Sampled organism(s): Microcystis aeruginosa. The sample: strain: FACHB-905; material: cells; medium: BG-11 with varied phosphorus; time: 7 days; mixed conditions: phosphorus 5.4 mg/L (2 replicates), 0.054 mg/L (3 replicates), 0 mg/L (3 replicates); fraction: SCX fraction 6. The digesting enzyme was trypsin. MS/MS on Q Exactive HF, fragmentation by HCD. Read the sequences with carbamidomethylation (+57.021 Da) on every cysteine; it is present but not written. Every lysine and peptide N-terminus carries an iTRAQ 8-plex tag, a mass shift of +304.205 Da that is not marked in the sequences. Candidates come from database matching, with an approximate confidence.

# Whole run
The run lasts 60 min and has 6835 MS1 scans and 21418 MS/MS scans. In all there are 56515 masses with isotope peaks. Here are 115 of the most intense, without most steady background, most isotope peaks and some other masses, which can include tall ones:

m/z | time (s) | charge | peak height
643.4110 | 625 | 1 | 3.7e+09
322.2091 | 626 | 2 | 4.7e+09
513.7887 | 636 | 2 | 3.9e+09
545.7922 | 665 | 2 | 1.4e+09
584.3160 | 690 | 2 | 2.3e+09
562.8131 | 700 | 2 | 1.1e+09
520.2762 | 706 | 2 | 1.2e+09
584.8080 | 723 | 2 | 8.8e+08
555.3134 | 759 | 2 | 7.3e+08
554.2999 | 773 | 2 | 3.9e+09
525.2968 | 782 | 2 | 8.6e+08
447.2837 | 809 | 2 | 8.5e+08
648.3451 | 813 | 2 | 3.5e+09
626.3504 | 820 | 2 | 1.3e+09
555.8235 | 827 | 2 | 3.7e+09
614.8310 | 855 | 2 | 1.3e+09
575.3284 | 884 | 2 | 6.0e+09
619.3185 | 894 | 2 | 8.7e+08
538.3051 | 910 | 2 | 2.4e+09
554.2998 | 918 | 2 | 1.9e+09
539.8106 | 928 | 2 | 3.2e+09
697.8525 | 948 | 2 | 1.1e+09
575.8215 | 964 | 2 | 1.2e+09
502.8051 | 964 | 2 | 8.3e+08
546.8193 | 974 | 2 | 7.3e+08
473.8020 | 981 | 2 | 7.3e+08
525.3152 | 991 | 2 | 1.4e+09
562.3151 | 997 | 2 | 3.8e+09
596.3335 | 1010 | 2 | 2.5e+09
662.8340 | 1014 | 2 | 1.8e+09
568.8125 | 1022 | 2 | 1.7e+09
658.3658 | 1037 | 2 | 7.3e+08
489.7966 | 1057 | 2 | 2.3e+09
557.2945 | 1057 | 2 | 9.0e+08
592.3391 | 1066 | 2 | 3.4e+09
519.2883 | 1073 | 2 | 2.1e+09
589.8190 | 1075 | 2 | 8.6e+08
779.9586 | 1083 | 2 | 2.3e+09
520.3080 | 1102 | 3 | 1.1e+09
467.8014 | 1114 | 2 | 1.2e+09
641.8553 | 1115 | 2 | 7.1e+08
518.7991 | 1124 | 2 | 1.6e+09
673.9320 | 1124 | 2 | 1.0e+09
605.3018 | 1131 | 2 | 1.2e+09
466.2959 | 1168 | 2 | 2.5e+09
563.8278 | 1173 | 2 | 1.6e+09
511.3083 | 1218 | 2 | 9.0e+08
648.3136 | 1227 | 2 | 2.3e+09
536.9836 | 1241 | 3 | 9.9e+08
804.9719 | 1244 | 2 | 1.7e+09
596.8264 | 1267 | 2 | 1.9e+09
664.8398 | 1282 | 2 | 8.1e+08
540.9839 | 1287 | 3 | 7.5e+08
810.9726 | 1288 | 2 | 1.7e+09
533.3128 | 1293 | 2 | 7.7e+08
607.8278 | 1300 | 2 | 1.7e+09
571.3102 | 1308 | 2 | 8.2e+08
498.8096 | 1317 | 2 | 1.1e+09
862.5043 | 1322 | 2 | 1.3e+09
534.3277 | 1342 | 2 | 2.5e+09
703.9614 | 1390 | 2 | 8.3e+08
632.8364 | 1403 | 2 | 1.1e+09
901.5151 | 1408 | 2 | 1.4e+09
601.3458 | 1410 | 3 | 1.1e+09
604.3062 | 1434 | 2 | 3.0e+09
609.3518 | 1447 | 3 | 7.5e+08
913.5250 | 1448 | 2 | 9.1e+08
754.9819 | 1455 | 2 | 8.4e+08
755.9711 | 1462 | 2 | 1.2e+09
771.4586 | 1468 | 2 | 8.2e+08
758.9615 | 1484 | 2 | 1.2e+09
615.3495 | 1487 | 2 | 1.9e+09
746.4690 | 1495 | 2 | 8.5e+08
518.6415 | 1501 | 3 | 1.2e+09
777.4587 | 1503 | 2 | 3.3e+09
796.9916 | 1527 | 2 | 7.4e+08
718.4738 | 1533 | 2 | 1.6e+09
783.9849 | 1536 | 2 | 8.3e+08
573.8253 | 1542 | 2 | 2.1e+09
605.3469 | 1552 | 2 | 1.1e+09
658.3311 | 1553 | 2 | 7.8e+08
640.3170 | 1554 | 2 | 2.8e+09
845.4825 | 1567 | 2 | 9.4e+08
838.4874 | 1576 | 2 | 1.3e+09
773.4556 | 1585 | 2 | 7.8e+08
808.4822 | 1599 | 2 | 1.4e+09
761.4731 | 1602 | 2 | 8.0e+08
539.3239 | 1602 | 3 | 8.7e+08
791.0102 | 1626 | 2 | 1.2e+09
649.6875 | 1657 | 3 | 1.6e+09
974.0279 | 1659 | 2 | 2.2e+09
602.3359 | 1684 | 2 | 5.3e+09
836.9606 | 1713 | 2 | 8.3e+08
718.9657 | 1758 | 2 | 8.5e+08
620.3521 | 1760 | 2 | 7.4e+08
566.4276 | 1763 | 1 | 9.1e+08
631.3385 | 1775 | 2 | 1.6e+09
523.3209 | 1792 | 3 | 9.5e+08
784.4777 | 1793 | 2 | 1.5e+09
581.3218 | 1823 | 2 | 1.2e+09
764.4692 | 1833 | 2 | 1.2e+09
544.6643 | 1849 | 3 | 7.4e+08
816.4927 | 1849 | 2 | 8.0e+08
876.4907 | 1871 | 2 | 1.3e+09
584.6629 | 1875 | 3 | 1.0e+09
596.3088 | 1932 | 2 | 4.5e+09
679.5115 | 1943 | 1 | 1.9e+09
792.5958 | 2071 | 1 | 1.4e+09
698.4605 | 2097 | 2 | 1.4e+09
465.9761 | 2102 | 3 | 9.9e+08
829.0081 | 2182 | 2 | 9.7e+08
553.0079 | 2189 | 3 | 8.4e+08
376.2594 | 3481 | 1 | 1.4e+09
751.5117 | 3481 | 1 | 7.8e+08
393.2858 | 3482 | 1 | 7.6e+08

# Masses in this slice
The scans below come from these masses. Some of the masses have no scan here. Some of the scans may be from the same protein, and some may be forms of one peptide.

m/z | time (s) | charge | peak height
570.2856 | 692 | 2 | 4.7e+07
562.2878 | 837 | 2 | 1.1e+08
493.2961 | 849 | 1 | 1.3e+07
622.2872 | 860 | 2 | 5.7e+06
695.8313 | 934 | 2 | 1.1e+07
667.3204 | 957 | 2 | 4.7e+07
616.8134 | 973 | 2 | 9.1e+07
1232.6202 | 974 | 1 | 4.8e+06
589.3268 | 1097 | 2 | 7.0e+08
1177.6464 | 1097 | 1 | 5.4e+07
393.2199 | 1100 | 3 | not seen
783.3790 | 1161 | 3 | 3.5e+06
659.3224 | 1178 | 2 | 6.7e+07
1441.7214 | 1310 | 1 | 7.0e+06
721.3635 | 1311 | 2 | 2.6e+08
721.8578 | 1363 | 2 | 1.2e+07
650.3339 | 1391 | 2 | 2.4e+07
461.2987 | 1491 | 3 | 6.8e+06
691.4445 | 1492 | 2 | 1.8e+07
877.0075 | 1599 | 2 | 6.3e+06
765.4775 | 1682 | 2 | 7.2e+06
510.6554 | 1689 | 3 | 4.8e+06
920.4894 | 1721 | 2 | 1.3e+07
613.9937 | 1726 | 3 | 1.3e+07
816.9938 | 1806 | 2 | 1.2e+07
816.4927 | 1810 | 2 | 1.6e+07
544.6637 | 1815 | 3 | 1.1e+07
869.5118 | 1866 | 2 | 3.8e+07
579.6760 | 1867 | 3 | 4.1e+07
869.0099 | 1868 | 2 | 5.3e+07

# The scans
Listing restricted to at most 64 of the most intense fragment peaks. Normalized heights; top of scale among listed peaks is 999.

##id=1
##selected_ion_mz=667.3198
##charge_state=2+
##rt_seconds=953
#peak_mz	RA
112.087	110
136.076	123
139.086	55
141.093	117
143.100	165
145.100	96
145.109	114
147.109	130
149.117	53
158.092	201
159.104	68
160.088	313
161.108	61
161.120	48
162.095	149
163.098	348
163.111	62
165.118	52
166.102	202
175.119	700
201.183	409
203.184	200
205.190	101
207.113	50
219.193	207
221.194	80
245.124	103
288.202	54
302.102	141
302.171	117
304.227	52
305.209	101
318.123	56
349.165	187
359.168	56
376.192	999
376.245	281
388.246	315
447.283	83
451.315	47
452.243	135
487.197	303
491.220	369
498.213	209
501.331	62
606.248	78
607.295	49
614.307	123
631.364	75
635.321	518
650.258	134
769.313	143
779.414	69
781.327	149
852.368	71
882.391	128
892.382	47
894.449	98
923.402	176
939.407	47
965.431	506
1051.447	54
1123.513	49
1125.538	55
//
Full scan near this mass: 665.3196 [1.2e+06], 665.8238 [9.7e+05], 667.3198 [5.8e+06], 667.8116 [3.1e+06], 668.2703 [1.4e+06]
Peptide candidates:
1. M[Oxidation]IYDDGGSR - 99%
From: Phosphoenolpyruvate synthase (MAE_02620, B0JM67)
What each peak is: y1 (175.119) | y4 (376.192) | y5 (491.220) | y6 (606.248) | y7 (769.313) | y8 (882.391) | b1 (452.243) | y1-NH3 (158.092) | y2-NH3 (245.124) | y4-NH3 (359.168) | b2-CH4SO (501.331) | b5-CH4SO (894.449) | precursor-CH4SO 2+ (635.321) | imm. R-NH3 (112.087) | imm. Y (136.076)

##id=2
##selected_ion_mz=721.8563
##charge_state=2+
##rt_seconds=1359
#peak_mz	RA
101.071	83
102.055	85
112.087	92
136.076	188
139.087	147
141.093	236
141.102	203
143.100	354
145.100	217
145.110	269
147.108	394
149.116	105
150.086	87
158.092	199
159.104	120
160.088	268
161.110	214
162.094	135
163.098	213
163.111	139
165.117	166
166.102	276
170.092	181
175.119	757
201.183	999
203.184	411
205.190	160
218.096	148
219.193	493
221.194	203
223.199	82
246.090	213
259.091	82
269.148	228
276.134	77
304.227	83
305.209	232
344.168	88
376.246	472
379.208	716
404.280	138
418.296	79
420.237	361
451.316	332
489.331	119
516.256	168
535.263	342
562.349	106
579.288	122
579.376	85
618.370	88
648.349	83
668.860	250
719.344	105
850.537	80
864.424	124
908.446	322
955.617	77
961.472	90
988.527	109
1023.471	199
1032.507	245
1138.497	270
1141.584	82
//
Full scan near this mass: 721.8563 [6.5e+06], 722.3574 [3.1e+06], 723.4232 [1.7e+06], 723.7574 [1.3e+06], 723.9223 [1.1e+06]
Peptide candidates:
1. DDLSQ[Deamidated]FQER - 98%
From: Gas vesicle protein C (gvpC, B0JPL0)
What each peak is: y1 (175.119) | y4 (579.288) | y7 (908.446) | y8 (1023.471) | b1 (420.237) | b2 (535.263) | b3 (648.349) | b5 (864.424) | y1-NH3 (158.092) | imm. Q (101.071) | imm. E (102.055) | imm. R-NH3 (112.087)

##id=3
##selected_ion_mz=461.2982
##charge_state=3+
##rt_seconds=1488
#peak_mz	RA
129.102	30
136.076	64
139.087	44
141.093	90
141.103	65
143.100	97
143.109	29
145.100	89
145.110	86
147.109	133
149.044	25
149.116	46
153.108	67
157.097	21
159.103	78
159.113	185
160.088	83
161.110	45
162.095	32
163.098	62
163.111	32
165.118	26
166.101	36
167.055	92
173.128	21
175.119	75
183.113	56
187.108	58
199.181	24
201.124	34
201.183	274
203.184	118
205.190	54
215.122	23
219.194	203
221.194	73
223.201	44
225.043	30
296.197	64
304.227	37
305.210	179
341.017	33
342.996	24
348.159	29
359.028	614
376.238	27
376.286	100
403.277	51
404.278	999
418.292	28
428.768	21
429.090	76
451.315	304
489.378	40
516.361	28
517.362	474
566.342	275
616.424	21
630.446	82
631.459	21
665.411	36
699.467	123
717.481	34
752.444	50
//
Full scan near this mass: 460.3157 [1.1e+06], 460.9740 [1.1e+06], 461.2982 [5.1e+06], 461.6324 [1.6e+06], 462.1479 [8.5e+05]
Peptide candidates:
1. VILSVDK - 99%
From: Phosphoenolpyruvate synthase (MAE_02620, B0JM67)
What each peak is: y1 (451.315) | y2 (566.342) | y3 (665.411) | y4 (752.444) | b1 (404.278) | b2 (517.362) | b3 (630.446) | b4 (717.481) | b4-H2O (699.467) | a1 (376.286) | tag ion (305.210)

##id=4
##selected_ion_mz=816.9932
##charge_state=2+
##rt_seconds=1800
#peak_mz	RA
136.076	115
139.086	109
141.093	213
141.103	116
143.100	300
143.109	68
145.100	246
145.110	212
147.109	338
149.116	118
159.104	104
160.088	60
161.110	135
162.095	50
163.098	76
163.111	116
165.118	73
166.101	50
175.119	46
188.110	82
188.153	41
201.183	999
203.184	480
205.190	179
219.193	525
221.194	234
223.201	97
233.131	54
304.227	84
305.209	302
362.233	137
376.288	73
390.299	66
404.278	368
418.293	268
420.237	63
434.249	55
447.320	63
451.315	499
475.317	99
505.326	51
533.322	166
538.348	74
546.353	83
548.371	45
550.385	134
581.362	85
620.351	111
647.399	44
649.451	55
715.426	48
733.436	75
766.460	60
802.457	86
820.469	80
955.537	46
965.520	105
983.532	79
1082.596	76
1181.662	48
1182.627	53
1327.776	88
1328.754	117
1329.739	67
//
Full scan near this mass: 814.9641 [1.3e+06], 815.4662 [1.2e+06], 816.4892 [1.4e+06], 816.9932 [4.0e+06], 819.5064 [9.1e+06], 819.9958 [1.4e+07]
Peptide candidates:
1. VESLSYVVK with an M+1 precursor - 99%
From: Indole-3-glycerol phosphate synthase (trpC, B0JTM2)
What each peak is: y1 (451.315) | y2 (550.385) | y3 (649.451) | b1 (404.278) | b2 (533.322) | b3 (620.351) | b4 (733.436) | b5 (820.469) | b6 (983.532) | b7 (1082.596) | b8 (1181.662) | b4-H2O (715.426) | b5-H2O (802.457) | b6-H2O (965.520) | a1 (376.288) | a2 (505.326) | a6 (955.537) | imm. Y (136.076) | tag ion (305.209)

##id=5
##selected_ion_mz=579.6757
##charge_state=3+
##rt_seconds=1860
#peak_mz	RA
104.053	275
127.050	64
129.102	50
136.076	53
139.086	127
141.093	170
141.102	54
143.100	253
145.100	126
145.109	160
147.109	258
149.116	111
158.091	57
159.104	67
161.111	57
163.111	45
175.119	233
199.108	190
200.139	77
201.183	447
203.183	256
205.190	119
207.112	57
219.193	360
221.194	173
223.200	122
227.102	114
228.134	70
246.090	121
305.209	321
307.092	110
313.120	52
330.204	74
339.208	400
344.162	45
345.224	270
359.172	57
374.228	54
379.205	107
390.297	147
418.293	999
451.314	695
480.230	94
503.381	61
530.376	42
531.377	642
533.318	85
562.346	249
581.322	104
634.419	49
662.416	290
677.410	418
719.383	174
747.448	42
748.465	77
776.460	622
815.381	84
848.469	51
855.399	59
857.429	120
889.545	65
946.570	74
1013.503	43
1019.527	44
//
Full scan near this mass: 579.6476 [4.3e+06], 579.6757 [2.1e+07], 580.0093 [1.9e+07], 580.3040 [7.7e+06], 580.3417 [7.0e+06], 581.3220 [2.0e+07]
Peptide candidates:
1. ILMNIGNPEK - 99%
From: Phosphoenolpyruvate synthase (MAE_02620, B0JM67)
What each peak is: y1 (451.314) | y3 (677.410) | y3 2+ (339.208) | y5 (848.469) | b1 (418.293) | b2 (531.377) | b3 (662.416) | b4 (776.460) | b5 (889.545) | b6 (946.570) | y2-H2O (562.346) | y3-H2O 2+ (330.204) | a1 (390.297) | a2 (503.381) | a3 (634.419) | a4 (748.465) | internal PE-CO (199.108) | internal NI-CO (200.139) | internal PE (227.102) | internal NI (228.134) | internal MN (246.090) | internal LMN (359.172) | imm. M (104.053) | tag ion (305.209)

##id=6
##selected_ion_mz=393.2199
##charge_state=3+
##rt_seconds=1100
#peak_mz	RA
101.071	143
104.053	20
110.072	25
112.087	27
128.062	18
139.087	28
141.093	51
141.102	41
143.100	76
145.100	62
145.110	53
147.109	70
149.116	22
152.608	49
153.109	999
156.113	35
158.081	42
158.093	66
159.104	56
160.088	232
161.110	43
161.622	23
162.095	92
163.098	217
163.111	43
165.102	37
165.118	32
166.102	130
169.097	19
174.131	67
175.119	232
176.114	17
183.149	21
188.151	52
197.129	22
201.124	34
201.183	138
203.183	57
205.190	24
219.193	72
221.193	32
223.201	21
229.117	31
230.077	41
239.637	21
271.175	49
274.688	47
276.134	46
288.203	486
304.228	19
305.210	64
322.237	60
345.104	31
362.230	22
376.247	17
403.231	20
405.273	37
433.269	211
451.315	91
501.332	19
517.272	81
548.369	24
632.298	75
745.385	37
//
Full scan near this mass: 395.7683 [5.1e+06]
Peptide candidates:
1. QLDNDLR - 99%
From: Gas vesicle protein C (gvpC, B0JPL0)
What each peak is: y1 (175.119) | y2 (288.203) | y3 (403.231) | y4 (517.272) | y5 (632.298) | y6 (745.385) | b1 (433.269) | y1-NH3 (158.093) | y2-NH3 (271.175) | a1 (405.273) | internal DND (345.104) | imm. Q (101.071) | imm. R-NH3 (112.087)

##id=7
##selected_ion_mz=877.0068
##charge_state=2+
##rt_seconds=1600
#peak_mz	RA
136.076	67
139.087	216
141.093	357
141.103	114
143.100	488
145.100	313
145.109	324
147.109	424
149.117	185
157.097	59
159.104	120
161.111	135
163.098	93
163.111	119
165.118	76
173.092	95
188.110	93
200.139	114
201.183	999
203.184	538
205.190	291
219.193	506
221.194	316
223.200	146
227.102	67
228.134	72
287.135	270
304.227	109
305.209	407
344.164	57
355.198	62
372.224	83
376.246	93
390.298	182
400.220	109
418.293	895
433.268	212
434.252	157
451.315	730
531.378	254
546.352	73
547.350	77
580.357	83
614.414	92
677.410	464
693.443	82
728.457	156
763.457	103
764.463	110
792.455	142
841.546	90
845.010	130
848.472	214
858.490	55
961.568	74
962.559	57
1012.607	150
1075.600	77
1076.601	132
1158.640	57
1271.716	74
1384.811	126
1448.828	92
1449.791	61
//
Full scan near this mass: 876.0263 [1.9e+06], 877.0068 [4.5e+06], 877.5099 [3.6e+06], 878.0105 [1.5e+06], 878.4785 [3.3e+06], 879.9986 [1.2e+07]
Compared with scan 5, the neutral mass is about 15.99 Da heavier. Recurring here: that scan's b1, b2, y1, y3 and y5. Shifted by that mass: that scan's b4 to 792.455, b6 to 962.559.
Peptide candidates:
1. ILM[Oxidation]NIGNPEK - 99%
From: Phosphoenolpyruvate synthase (MAE_02620, B0JM67)
What each peak is: y1 (451.315) | y2 (580.357) | y3 (677.410) | y5 (848.472) | y7 (1075.600) | b1 (418.293) | b2 (531.378) | b4 (792.455) | b6 (962.559) | b7 (1076.601) | y8-CH4SO (1158.640) | y9-CH4SO (1271.716) | b3-CH4SO (614.414) | b4-CH4SO (728.457) | b7-CH4SO (1012.607) | a1 (390.298) | a4 (764.463) | precursor-CH4SO 2+ (845.010) | tag ion (305.209)

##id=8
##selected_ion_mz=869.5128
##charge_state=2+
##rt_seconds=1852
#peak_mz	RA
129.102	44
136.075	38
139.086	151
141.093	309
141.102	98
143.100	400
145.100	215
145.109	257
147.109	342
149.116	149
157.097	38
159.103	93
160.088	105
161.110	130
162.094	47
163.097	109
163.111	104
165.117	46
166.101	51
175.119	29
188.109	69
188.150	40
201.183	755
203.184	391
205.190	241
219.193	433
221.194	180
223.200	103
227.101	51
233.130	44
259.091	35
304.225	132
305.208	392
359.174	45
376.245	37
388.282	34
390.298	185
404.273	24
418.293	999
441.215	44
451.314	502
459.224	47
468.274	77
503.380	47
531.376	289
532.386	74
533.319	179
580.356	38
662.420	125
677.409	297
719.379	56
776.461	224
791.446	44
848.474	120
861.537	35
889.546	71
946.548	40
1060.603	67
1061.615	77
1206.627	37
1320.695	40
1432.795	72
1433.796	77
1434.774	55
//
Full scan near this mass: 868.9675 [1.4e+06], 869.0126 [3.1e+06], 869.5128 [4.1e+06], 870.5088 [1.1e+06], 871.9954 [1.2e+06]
Peptide candidates:
1. ILMNIGNPEK with an M+1 precursor - 99%
From: Phosphoenolpyruvate synthase (MAE_02620, B0JM67)
What each peak is: y1 (451.314) | y2 (580.356) | y3 (677.409) | y4 (791.446) | y5 (848.474) | y8 (1206.627) | b1 (418.293) | b2 (531.376) | b3 (662.420) | b4 (776.461) | b5 (889.546) | b6 (946.548) | b7 (1060.603) | a1 (390.298) | a2 (503.380) | internal LMN (359.174) | tag ion (305.208) | b7 iso1 (1061.615)

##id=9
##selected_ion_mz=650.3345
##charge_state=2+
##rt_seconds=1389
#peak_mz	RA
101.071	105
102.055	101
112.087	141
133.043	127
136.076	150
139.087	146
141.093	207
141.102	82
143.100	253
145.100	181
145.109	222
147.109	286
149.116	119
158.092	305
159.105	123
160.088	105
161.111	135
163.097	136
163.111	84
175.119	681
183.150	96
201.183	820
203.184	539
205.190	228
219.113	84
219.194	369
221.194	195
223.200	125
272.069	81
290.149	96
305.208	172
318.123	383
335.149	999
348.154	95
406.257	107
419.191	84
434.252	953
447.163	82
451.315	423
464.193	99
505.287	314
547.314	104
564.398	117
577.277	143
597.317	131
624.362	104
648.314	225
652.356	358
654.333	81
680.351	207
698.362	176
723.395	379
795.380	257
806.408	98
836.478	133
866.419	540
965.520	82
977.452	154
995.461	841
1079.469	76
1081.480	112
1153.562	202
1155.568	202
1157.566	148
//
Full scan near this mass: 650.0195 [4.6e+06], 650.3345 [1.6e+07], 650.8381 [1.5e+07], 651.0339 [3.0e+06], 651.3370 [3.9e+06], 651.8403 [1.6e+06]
Peptide candidates:
1. EAFALECR - 99%
From: Phosphoenolpyruvate synthase (MAE_02620, B0JM67)
What each peak is: y1 (175.119) | y2 (335.149) | y3 (464.193) | y4 (577.277) | y5 (648.314) | y6 (795.380) | y7 (866.419) | b1 (434.252) | b2 (505.287) | b3 (652.356) | b4 (723.395) | b5 (836.478) | b6 (965.520) | y1-NH3 (158.092) | y2-NH3 (318.123) | y3-NH3 (447.163) | a1 (406.257) | a3 (624.362) | internal AF (219.113) | internal AFA (290.149) | imm. E (102.055) | imm. R-NH3 (112.087) | imm. C(cam) (133.043)

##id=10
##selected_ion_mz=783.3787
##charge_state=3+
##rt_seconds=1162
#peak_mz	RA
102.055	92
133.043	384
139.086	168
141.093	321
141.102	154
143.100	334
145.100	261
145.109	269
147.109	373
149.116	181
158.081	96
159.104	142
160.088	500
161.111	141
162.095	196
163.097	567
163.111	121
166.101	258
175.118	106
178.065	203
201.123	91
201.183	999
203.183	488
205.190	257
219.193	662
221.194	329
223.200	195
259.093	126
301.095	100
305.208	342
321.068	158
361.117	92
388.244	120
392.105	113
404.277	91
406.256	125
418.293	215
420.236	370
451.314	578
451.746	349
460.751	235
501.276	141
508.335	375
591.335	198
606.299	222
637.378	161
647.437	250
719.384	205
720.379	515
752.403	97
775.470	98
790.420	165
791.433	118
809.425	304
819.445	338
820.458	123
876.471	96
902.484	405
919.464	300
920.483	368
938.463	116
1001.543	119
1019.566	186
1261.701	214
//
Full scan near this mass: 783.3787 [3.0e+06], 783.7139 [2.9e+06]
Peptide candidates:
1. TGQEVTVCCAEGDEGK - 99%
From: Phosphoenolpyruvate synthase (MAE_02620, B0JM67)
What each peak is: y1 (451.314) | y2 (508.335) | y3 (637.378) | y4 (752.403) | y5 (809.425) | y6 (938.463) | b1 (406.256) | b3 (591.335) | b4 (720.379) | b5 (819.445) | b6 (920.483) | b7 (1019.566) | b6-H2O (902.484) | b7-H2O (1001.543) | internal CAE (361.117) | internal CCA (392.105) | imm. E (102.055) | imm. C(cam) (133.043) | tag ion (305.208)

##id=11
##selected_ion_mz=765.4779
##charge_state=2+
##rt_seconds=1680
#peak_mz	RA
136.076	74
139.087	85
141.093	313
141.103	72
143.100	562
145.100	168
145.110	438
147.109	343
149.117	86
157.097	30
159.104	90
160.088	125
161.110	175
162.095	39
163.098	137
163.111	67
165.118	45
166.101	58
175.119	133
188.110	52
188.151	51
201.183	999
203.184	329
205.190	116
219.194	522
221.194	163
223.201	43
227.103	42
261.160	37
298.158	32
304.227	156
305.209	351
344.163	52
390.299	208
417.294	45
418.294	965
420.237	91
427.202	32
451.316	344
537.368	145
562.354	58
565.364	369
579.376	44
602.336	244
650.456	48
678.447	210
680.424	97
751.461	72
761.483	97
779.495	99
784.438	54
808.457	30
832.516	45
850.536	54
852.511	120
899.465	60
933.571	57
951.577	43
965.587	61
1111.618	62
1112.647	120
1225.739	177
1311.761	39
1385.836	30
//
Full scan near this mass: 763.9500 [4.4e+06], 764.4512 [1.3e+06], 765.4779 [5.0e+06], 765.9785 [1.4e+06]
Peptide candidates:
1. LFLTATQK - 99%
From: Gas vesicle protein C (gvpC, B0JPL0)
What each peak is: y1 (451.316) | y2 (579.376) | y3 (680.424) | y4 (751.461) | y5 (852.511) | y6 (965.587) | y7 (1112.647) | b1 (418.294) | b2 (565.364) | b3 (678.447) | b4 (779.495) | b5 (850.536) | b6 (951.577) | y2-NH3 (562.354) | b4-H2O (761.483) | b5-H2O (832.516) | b6-H2O (933.571) | a1 (390.299) | a2 (537.368) | a3 (650.456) | tag ion (305.209)

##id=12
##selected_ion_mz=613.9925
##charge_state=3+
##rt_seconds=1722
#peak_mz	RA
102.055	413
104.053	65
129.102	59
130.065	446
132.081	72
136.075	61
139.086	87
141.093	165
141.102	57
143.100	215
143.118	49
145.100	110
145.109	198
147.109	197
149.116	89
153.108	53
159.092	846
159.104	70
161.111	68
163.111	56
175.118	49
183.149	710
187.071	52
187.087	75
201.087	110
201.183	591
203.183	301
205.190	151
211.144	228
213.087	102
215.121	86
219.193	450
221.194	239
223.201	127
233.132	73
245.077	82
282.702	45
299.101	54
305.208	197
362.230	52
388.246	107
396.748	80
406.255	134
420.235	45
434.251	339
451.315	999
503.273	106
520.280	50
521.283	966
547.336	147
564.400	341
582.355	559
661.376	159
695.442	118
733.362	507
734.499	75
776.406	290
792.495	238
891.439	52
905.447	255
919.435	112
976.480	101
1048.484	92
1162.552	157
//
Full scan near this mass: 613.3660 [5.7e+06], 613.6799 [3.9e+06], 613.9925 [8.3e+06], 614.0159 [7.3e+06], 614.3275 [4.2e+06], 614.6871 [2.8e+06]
Peptide candidates:
1. TDPDWEPIMK - 99%
From: Phosphoenolpyruvate synthase (MAE_02620, B0JM67)
What each peak is: y1 (451.315) | y2 (582.355) | y3 (695.442) | y4 (792.495) | y4 2+ (396.748) | b1 (406.255) | b2 (521.283) | b4 (733.362) | b5 (919.435) | b6 (1048.484) | b2-H2O (503.273) | a5 (891.439) | imm. E (102.055) | imm. M (104.053) | imm. W (159.092) | tag ion (305.208)

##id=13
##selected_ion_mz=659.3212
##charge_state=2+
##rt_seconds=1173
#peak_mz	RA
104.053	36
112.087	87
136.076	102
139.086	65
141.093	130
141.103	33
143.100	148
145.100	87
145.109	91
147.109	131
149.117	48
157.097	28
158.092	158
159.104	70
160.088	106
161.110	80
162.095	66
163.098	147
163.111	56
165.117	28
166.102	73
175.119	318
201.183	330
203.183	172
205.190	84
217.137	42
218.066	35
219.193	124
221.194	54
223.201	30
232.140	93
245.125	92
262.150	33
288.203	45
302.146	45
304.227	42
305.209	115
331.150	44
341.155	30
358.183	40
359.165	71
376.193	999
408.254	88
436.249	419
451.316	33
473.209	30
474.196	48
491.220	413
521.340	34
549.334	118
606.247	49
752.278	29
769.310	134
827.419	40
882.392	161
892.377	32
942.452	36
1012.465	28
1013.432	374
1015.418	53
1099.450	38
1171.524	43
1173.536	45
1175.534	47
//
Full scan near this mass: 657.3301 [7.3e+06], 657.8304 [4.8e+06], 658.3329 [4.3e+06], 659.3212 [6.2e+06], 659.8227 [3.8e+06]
Relative to scan 1, this peptide measures about 16.00 Da lighter. Shared peaks include scan 1's y1, y4, y5, y6, y7 and y8. Moved by the same mass: that scan's b1 to 436.249.
Peptide candidates:
1. MIYDDGGSR - 99%
From: Phosphoenolpyruvate synthase (MAE_02620, B0JM67)
What each peak is: y1 (175.119) | y2 (262.150) | y4 (376.193) | y5 (491.220) | y6 (606.247) | y7 (769.310) | y8 (882.392) | b1 (436.249) | b2 (549.334) | b4 (827.419) | b5 (942.452) | y1-NH3 (158.092) | y2-NH3 (245.125) | y3-NH3 (302.146) | y4-H2O (358.183) | y4-NH3 (359.165) | y5-H2O (473.209) | y5-NH3 (474.196) | y7-NH3 (752.278) | a1 (408.254) | a2 (521.340) | imm. M (104.053) | imm. R-NH3 (112.087) | imm. Y (136.076)

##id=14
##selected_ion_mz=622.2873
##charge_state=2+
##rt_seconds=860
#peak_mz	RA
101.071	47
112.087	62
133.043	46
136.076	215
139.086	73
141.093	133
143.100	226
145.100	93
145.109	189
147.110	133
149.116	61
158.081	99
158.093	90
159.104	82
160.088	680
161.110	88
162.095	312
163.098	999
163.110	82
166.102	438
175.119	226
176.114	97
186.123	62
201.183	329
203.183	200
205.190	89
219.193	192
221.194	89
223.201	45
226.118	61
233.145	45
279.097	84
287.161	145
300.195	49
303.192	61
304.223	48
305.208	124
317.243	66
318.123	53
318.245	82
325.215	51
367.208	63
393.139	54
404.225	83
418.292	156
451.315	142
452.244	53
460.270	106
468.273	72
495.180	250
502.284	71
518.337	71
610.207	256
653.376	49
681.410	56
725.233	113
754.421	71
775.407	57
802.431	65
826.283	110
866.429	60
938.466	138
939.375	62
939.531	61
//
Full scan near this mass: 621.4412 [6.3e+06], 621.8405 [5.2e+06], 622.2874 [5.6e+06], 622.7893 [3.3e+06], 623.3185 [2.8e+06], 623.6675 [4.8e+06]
Peptide candidates:
1. ITN[Deamidated]DCCR - 85%
From: AAA+ ATPase domain-containing protein (MAE_46660, B0JUP0)
What each peak is: y1 (175.119) | y3 (495.180) | y4 (610.207) | y5 (725.233) | y6 (826.283) | b1 (418.292) | y1-NH3 (158.093) | y2-NH3 (318.123) | imm. R-NH3 (112.087) | imm. C(cam) (133.043)

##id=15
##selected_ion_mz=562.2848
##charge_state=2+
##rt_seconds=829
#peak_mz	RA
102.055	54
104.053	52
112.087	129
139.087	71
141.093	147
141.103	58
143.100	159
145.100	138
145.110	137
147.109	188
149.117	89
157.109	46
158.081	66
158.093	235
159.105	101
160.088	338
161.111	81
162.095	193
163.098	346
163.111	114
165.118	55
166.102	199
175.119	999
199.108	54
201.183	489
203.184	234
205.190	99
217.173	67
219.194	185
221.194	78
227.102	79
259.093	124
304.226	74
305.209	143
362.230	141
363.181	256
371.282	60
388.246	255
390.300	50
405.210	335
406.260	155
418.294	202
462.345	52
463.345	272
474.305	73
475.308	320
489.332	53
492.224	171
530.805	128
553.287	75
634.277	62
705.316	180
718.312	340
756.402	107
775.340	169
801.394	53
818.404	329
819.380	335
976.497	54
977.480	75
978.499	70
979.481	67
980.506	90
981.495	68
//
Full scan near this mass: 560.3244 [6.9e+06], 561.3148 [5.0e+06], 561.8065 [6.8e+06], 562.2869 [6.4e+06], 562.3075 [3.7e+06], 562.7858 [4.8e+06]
Peptide candidates:
1. TPEEGMR - 80%
From: Phosphoenolpyruvate synthase (MAE_02620, B0JM67), if the peptide is right
What each peak is: y1 (175.119) | y3 (363.181) | y4 (492.224) | y6 (718.312) | b1 (406.260) | y1-H2O (157.109) | y1-NH3 (158.093) | precursor-H2O 2+ (553.287) | imm. E (102.055) | imm. M (104.053) | imm. R-NH3 (112.087)

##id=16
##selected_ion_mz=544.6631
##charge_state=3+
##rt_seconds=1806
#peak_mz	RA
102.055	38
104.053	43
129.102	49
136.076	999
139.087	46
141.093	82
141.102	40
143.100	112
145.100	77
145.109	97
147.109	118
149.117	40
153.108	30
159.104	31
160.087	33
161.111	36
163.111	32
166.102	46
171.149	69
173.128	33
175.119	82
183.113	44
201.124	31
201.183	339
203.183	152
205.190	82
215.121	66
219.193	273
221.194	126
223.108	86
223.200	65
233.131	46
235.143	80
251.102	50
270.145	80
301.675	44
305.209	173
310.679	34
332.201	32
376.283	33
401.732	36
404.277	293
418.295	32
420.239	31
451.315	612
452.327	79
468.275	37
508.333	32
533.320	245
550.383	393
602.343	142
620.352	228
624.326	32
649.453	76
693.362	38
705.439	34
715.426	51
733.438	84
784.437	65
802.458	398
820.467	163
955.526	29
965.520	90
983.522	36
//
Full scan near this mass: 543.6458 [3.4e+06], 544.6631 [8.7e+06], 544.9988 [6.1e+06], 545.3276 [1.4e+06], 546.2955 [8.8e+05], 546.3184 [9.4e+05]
Peptide candidates:
1. VESLSYVVK - 99%
From: Indole-3-glycerol phosphate synthase (trpC, B0JTM2)
What each peak is: y1 (451.315) | y2 (550.383) | y3 (649.453) | b1 (404.277) | b2 (533.320) | b3 (620.352) | b4 (733.438) | b5 (820.467) | b6 (983.522) | b3-H2O (602.343) | b4-H2O (715.426) | b5-H2O (802.458) | b6-H2O (965.520) | a1 (376.283) | a4 (705.439) | internal SL-CO (173.128) | internal SL-H2O (183.113) | internal SL (201.124) | internal SY-CO (223.108) | internal SY (251.102) | imm. E (102.055) | imm. Y (136.076) | tag ion (305.209)

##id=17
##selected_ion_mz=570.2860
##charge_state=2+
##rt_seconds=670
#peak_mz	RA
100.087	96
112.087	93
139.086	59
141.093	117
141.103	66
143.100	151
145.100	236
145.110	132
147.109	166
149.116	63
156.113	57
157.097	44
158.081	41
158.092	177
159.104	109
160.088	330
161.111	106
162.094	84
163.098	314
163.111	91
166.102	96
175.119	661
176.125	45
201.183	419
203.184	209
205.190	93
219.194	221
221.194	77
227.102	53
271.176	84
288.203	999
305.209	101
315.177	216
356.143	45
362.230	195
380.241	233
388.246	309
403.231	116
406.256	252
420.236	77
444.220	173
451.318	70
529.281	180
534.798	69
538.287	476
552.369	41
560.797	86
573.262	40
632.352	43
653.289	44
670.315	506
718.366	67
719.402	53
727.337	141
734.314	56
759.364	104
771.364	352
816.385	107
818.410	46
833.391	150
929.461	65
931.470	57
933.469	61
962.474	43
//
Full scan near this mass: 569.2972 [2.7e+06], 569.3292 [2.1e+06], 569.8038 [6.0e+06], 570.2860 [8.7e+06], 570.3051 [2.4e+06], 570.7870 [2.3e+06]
Peptide candidates:
1. TPEEGM[Oxidation]R - 50%
From: Phosphoenolpyruvate synthase (MAE_02620, B0JM67), if the peptide is right
What each peak is: y1 (175.119) | y6 (734.314) | b1 (406.256) | b3 (632.352) | b5 (818.410) | y1-NH3 (158.092) | y3-CH4SO (315.177) | y4-CH4SO (444.220) | y5-CH4SO (573.262) | y6-CH4SO (670.315) | precursor-CH4SO 2+ (538.287) | imm. R-NH3 (112.087) | tag ion (305.209) | y1 iso1 (176.125)

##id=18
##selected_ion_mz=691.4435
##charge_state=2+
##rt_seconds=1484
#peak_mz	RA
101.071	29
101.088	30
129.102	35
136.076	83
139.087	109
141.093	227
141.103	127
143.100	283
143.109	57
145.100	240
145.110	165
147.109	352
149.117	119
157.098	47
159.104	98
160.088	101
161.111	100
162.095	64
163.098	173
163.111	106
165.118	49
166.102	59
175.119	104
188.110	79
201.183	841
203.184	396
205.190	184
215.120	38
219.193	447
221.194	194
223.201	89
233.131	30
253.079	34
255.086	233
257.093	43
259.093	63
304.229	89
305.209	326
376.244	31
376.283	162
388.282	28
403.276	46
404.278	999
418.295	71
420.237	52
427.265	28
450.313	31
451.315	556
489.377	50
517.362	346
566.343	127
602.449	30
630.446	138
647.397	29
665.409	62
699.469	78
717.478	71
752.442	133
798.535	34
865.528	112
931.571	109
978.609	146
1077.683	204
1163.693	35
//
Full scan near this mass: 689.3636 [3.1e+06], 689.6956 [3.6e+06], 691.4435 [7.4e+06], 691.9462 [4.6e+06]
The same neutral mass as scan 3, at another charge and at about the same time. Shared peaks include that scan's b1, b2, b3, b4, y1, y2, y3 and y4.
Peptide candidates:
1. VILSVDK - 99%
From: Phosphoenolpyruvate synthase (MAE_02620, B0JM67)
What each peak is: y1 (451.315) | y2 (566.343) | y3 (665.409) | y4 (752.442) | y5 (865.528) | y6 (978.609) | b1 (404.278) | b2 (517.362) | b3 (630.446) | b4 (717.478) | b6 (931.571) | y3-H2O (647.397) | b4-H2O (699.469) | b5-H2O (798.535) | a1 (376.283) | a3 (602.449) | tag ion (305.209)

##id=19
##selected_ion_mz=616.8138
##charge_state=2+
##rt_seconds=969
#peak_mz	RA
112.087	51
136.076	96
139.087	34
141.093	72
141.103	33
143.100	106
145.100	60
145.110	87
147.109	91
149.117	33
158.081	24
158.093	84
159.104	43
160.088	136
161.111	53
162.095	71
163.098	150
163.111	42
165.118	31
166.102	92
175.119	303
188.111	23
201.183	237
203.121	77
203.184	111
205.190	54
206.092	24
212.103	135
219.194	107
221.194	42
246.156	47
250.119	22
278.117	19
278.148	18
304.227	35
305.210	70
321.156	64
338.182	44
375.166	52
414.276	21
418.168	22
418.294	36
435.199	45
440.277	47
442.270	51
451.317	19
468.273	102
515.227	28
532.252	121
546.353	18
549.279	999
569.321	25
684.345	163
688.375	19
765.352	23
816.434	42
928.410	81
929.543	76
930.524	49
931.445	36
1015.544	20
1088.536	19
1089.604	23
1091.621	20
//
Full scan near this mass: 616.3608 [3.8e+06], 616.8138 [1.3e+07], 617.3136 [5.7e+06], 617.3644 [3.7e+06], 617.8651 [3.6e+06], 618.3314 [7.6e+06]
Peptide candidates:
1. YTDPNYR - 90%
From: Phosphoenolpyruvate synthase (MAE_02620, B0JM67)
What each peak is: y1 (175.119) | y2 (338.182) | y4 (549.279) | y6 (765.352) | b1 (468.273) | b2 (569.321) | b3 (684.345) | y1-NH3 (158.093) | y2-NH3 (321.156) | y3-NH3 (435.199) | y4-NH3 (532.252) | a1 (440.277) | internal PN (212.103) | internal PNY (375.166) | imm. R-NH3 (112.087) | imm. Y (136.076) | tag ion (305.210)

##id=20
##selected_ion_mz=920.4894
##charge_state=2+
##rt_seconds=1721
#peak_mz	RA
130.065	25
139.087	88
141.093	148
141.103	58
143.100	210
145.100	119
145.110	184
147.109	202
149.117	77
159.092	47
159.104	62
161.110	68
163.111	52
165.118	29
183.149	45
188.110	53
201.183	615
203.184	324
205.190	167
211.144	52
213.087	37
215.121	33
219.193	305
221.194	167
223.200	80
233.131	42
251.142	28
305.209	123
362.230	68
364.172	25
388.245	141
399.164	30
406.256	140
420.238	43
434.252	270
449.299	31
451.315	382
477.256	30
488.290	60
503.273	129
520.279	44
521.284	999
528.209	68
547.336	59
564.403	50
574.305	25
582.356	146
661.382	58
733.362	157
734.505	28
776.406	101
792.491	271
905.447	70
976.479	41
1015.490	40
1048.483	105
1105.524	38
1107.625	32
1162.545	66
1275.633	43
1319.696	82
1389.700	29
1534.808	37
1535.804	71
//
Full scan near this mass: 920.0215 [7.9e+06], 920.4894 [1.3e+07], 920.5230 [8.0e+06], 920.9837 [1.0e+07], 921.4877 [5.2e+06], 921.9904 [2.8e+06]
The same neutral mass as scan 12, in a different charge state and at about the same time. Recurring here: scan 12's b1, b2, b4, b6, y1, y2 and y4.
Peptide candidates:
1. TDPDWEPIMK - 99%
From: Phosphoenolpyruvate synthase (MAE_02620, B0JM67)
What each peak is: y1 (451.315) | y2 (582.356) | y4 (792.491) | y8 (1319.696) | b1 (406.256) | b2 (521.284) | b4 (733.362) | b6 (1048.483) | b2-H2O (503.273) | internal PDW (399.164) | internal PDWE (528.209) | imm. W (159.092) | tag ion (305.209)

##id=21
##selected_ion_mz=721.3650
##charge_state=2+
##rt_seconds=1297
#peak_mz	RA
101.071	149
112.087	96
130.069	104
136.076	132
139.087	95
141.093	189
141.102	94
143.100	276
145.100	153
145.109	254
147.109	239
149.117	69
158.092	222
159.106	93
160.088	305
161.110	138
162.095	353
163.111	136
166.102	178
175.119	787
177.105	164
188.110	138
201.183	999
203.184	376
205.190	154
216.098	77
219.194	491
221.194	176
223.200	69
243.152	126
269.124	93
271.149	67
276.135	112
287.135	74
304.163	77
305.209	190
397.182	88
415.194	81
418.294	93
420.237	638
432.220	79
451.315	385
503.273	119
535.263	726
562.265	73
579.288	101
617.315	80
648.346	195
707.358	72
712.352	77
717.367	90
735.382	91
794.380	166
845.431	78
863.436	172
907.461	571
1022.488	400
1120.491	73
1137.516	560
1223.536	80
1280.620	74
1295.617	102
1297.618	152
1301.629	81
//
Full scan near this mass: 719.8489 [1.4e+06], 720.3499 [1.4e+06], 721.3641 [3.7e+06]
Compared with scan 2, the neutral mass is about 0.98 Da lighter. Shared peaks include scan 2's b1, b2, b3, y1 and y4. Shifted by that mass: scan 2's b5 to 863.436, y7 to 907.461, y8 to 1022.488.
Peptide candidates:
1. DDLSQFQER - 99%
From: Gas vesicle protein C (gvpC, B0JPL0)
What each peak is: y1 (175.119) | y2 (304.163) | y3 (432.220) | y4 (579.288) | y6 (794.380) | y7 (907.461) | y8 (1022.488) | b1 (420.237) | b2 (535.263) | b3 (648.346) | b4 (735.382) | b5 (863.436) | y1-NH3 (158.092) | y2-NH3 (287.135) | y3-NH3 (415.194) | y4-NH3 (562.265) | b4-H2O (717.367) | b5-H2O (845.431) | precursor-H2O 2+ (712.352) | imm. Q (101.071) | imm. R-NH3 (112.087)

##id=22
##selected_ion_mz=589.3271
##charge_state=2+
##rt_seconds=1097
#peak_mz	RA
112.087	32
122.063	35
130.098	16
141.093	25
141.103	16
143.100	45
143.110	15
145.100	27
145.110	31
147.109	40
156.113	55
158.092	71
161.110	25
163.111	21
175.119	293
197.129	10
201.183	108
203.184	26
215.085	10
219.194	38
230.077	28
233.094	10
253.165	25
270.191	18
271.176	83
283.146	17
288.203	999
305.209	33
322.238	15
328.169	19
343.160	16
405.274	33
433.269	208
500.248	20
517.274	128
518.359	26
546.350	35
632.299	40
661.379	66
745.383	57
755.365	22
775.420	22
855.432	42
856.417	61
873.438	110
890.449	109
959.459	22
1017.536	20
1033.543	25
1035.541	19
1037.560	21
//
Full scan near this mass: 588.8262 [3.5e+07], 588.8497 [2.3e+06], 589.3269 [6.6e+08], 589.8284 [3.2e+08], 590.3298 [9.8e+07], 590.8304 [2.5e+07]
Same neutral mass as scan 6, in a different charge state and at about the same time. Shared peaks include scan 6's b1, y1, y2, y4, y5 and y6.
Peptide candidates:
1. QLDNDLR - 99%
From: Gas vesicle protein C (gvpC, B0JPL0)
What each peak is: y1 (175.119) | y2 (288.203) | y4 (517.274) | y5 (632.299) | y6 (745.383) | b1 (433.269) | b2 (546.350) | b3 (661.379) | b4 (775.420) | b5 (890.449) | y1-NH3 (158.092) | y2-H2O (270.191) | y2-NH3 (271.176) | y4-NH3 (500.248) | a1 (405.274) | a2 (518.359) | internal DN (230.077) | internal LDN (343.160) | imm. R-NH3 (112.087)

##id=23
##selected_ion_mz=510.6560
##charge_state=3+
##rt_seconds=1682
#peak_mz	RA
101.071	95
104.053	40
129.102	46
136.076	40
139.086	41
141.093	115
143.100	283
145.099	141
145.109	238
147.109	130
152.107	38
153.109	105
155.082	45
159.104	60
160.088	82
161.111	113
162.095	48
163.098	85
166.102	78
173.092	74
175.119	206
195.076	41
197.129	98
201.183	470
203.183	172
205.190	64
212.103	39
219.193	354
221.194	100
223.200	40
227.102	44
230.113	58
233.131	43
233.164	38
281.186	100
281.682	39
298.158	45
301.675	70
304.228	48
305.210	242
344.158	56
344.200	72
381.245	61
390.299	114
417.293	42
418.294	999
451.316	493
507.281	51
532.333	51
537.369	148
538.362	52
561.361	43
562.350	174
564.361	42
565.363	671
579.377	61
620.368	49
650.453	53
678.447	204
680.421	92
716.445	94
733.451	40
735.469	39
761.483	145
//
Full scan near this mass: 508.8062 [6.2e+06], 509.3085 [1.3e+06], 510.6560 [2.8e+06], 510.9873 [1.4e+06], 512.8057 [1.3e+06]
Same neutral mass as scan 11, at another charge and at about the same time. Recurring here: scan 11's b1, b2, b3, y1, y2 and y3.
Peptide candidates:
1. LFLTATQK - 99%
From: Gas vesicle protein C (gvpC, B0JPL0)
What each peak is: y1 (451.316) | y2 (579.377) | y3 (680.421) | b1 (418.294) | b2 (565.363) | b3 (678.447) | y2-H2O (561.361) | y2-NH3 (562.350) | y4-H2O (733.451) | b4-H2O (761.483) | a1 (390.299) | a2 (537.369) | a3 (650.453) | internal TA-H2O (155.082) | internal TA (173.092) | internal TQ-H2O (212.103) | internal TQ (230.113) | imm. Q (101.071) | tag ion (305.210)

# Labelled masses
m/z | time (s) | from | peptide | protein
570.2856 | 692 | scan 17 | TPEEGM[Oxidation]R (uncertain) | Phosphoenolpyruvate synthase (B0JM67), if the peptide is right
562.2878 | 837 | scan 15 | TPEEGMR (uncertain) | Phosphoenolpyruvate synthase (B0JM67), if the peptide is right
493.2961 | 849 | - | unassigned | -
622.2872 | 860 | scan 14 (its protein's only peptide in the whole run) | ITN[Deamidated]DCCR | AAA+ ATPase domain-containing protein (B0JUP0) (rests on one peptide)
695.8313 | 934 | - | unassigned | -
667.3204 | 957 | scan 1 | M[Oxidation]IYDDGGSR | Phosphoenolpyruvate synthase (B0JM67)
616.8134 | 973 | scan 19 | YTDPNYR | Phosphoenolpyruvate synthase (B0JM67)
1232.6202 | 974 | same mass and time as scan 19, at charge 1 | YTDPNYR | Phosphoenolpyruvate synthase (B0JM67)
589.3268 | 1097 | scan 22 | QLDNDLR | gvpC
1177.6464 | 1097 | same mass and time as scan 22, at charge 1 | QLDNDLR | gvpC
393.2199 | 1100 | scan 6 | QLDNDLR | gvpC
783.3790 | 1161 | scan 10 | TGQEVTVCCAEGDEGK | Phosphoenolpyruvate synthase (B0JM67)
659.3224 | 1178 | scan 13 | MIYDDGGSR | Phosphoenolpyruvate synthase (B0JM67)
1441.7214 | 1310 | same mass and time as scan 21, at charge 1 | DDLSQFQER | gvpC
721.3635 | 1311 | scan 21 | DDLSQFQER | gvpC
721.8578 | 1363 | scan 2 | DDLSQ[Deamidated]FQER | gvpC
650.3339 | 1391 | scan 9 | EAFALECR | Phosphoenolpyruvate synthase (B0JM67)
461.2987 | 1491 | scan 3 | VILSVDK | Phosphoenolpyruvate synthase (B0JM67)
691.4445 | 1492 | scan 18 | VILSVDK | Phosphoenolpyruvate synthase (B0JM67)
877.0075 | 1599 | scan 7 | ILM[Oxidation]NIGNPEK | Phosphoenolpyruvate synthase (B0JM67)
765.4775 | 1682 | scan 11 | LFLTATQK | gvpC
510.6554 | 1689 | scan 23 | LFLTATQK | gvpC
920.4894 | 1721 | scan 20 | TDPDWEPIMK | Phosphoenolpyruvate synthase (B0JM67)
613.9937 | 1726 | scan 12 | TDPDWEPIMK | Phosphoenolpyruvate synthase (B0JM67)
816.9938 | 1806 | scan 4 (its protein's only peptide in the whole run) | VESLSYVVK with an M+1 precursor | trpC (rests on one peptide)
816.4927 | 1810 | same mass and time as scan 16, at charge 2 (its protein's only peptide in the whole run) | VESLSYVVK | trpC (rests on one peptide)
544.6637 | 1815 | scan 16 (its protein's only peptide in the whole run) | VESLSYVVK | trpC (rests on one peptide)
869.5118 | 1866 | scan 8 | ILMNIGNPEK with an M+1 precursor | Phosphoenolpyruvate synthase (B0JM67)
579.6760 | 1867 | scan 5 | ILMNIGNPEK | Phosphoenolpyruvate synthase (B0JM67)
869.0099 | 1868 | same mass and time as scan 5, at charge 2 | ILMNIGNPEK | Phosphoenolpyruvate synthase (B0JM67)

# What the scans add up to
- Scans 1, 3, 5, 7, 8, 9, 10, 12, 13, 18, 19 and 20: 7 peptides of Phosphoenolpyruvate synthase (MAE_02620, B0JM67). These scans cover residues 279-287, 394-400, 415-424, 464-479, 504-513 and 632-646 of its 813 residues. Scans 15 and 17 may belong here too.
- Scans 2, 6, 11, 21, 22 and 23: 3 peptides of Gas vesicle protein C (gvpC, B0JPL0). These scans cover residues 61-68, 94-100 and 178-186 of its 212 residues.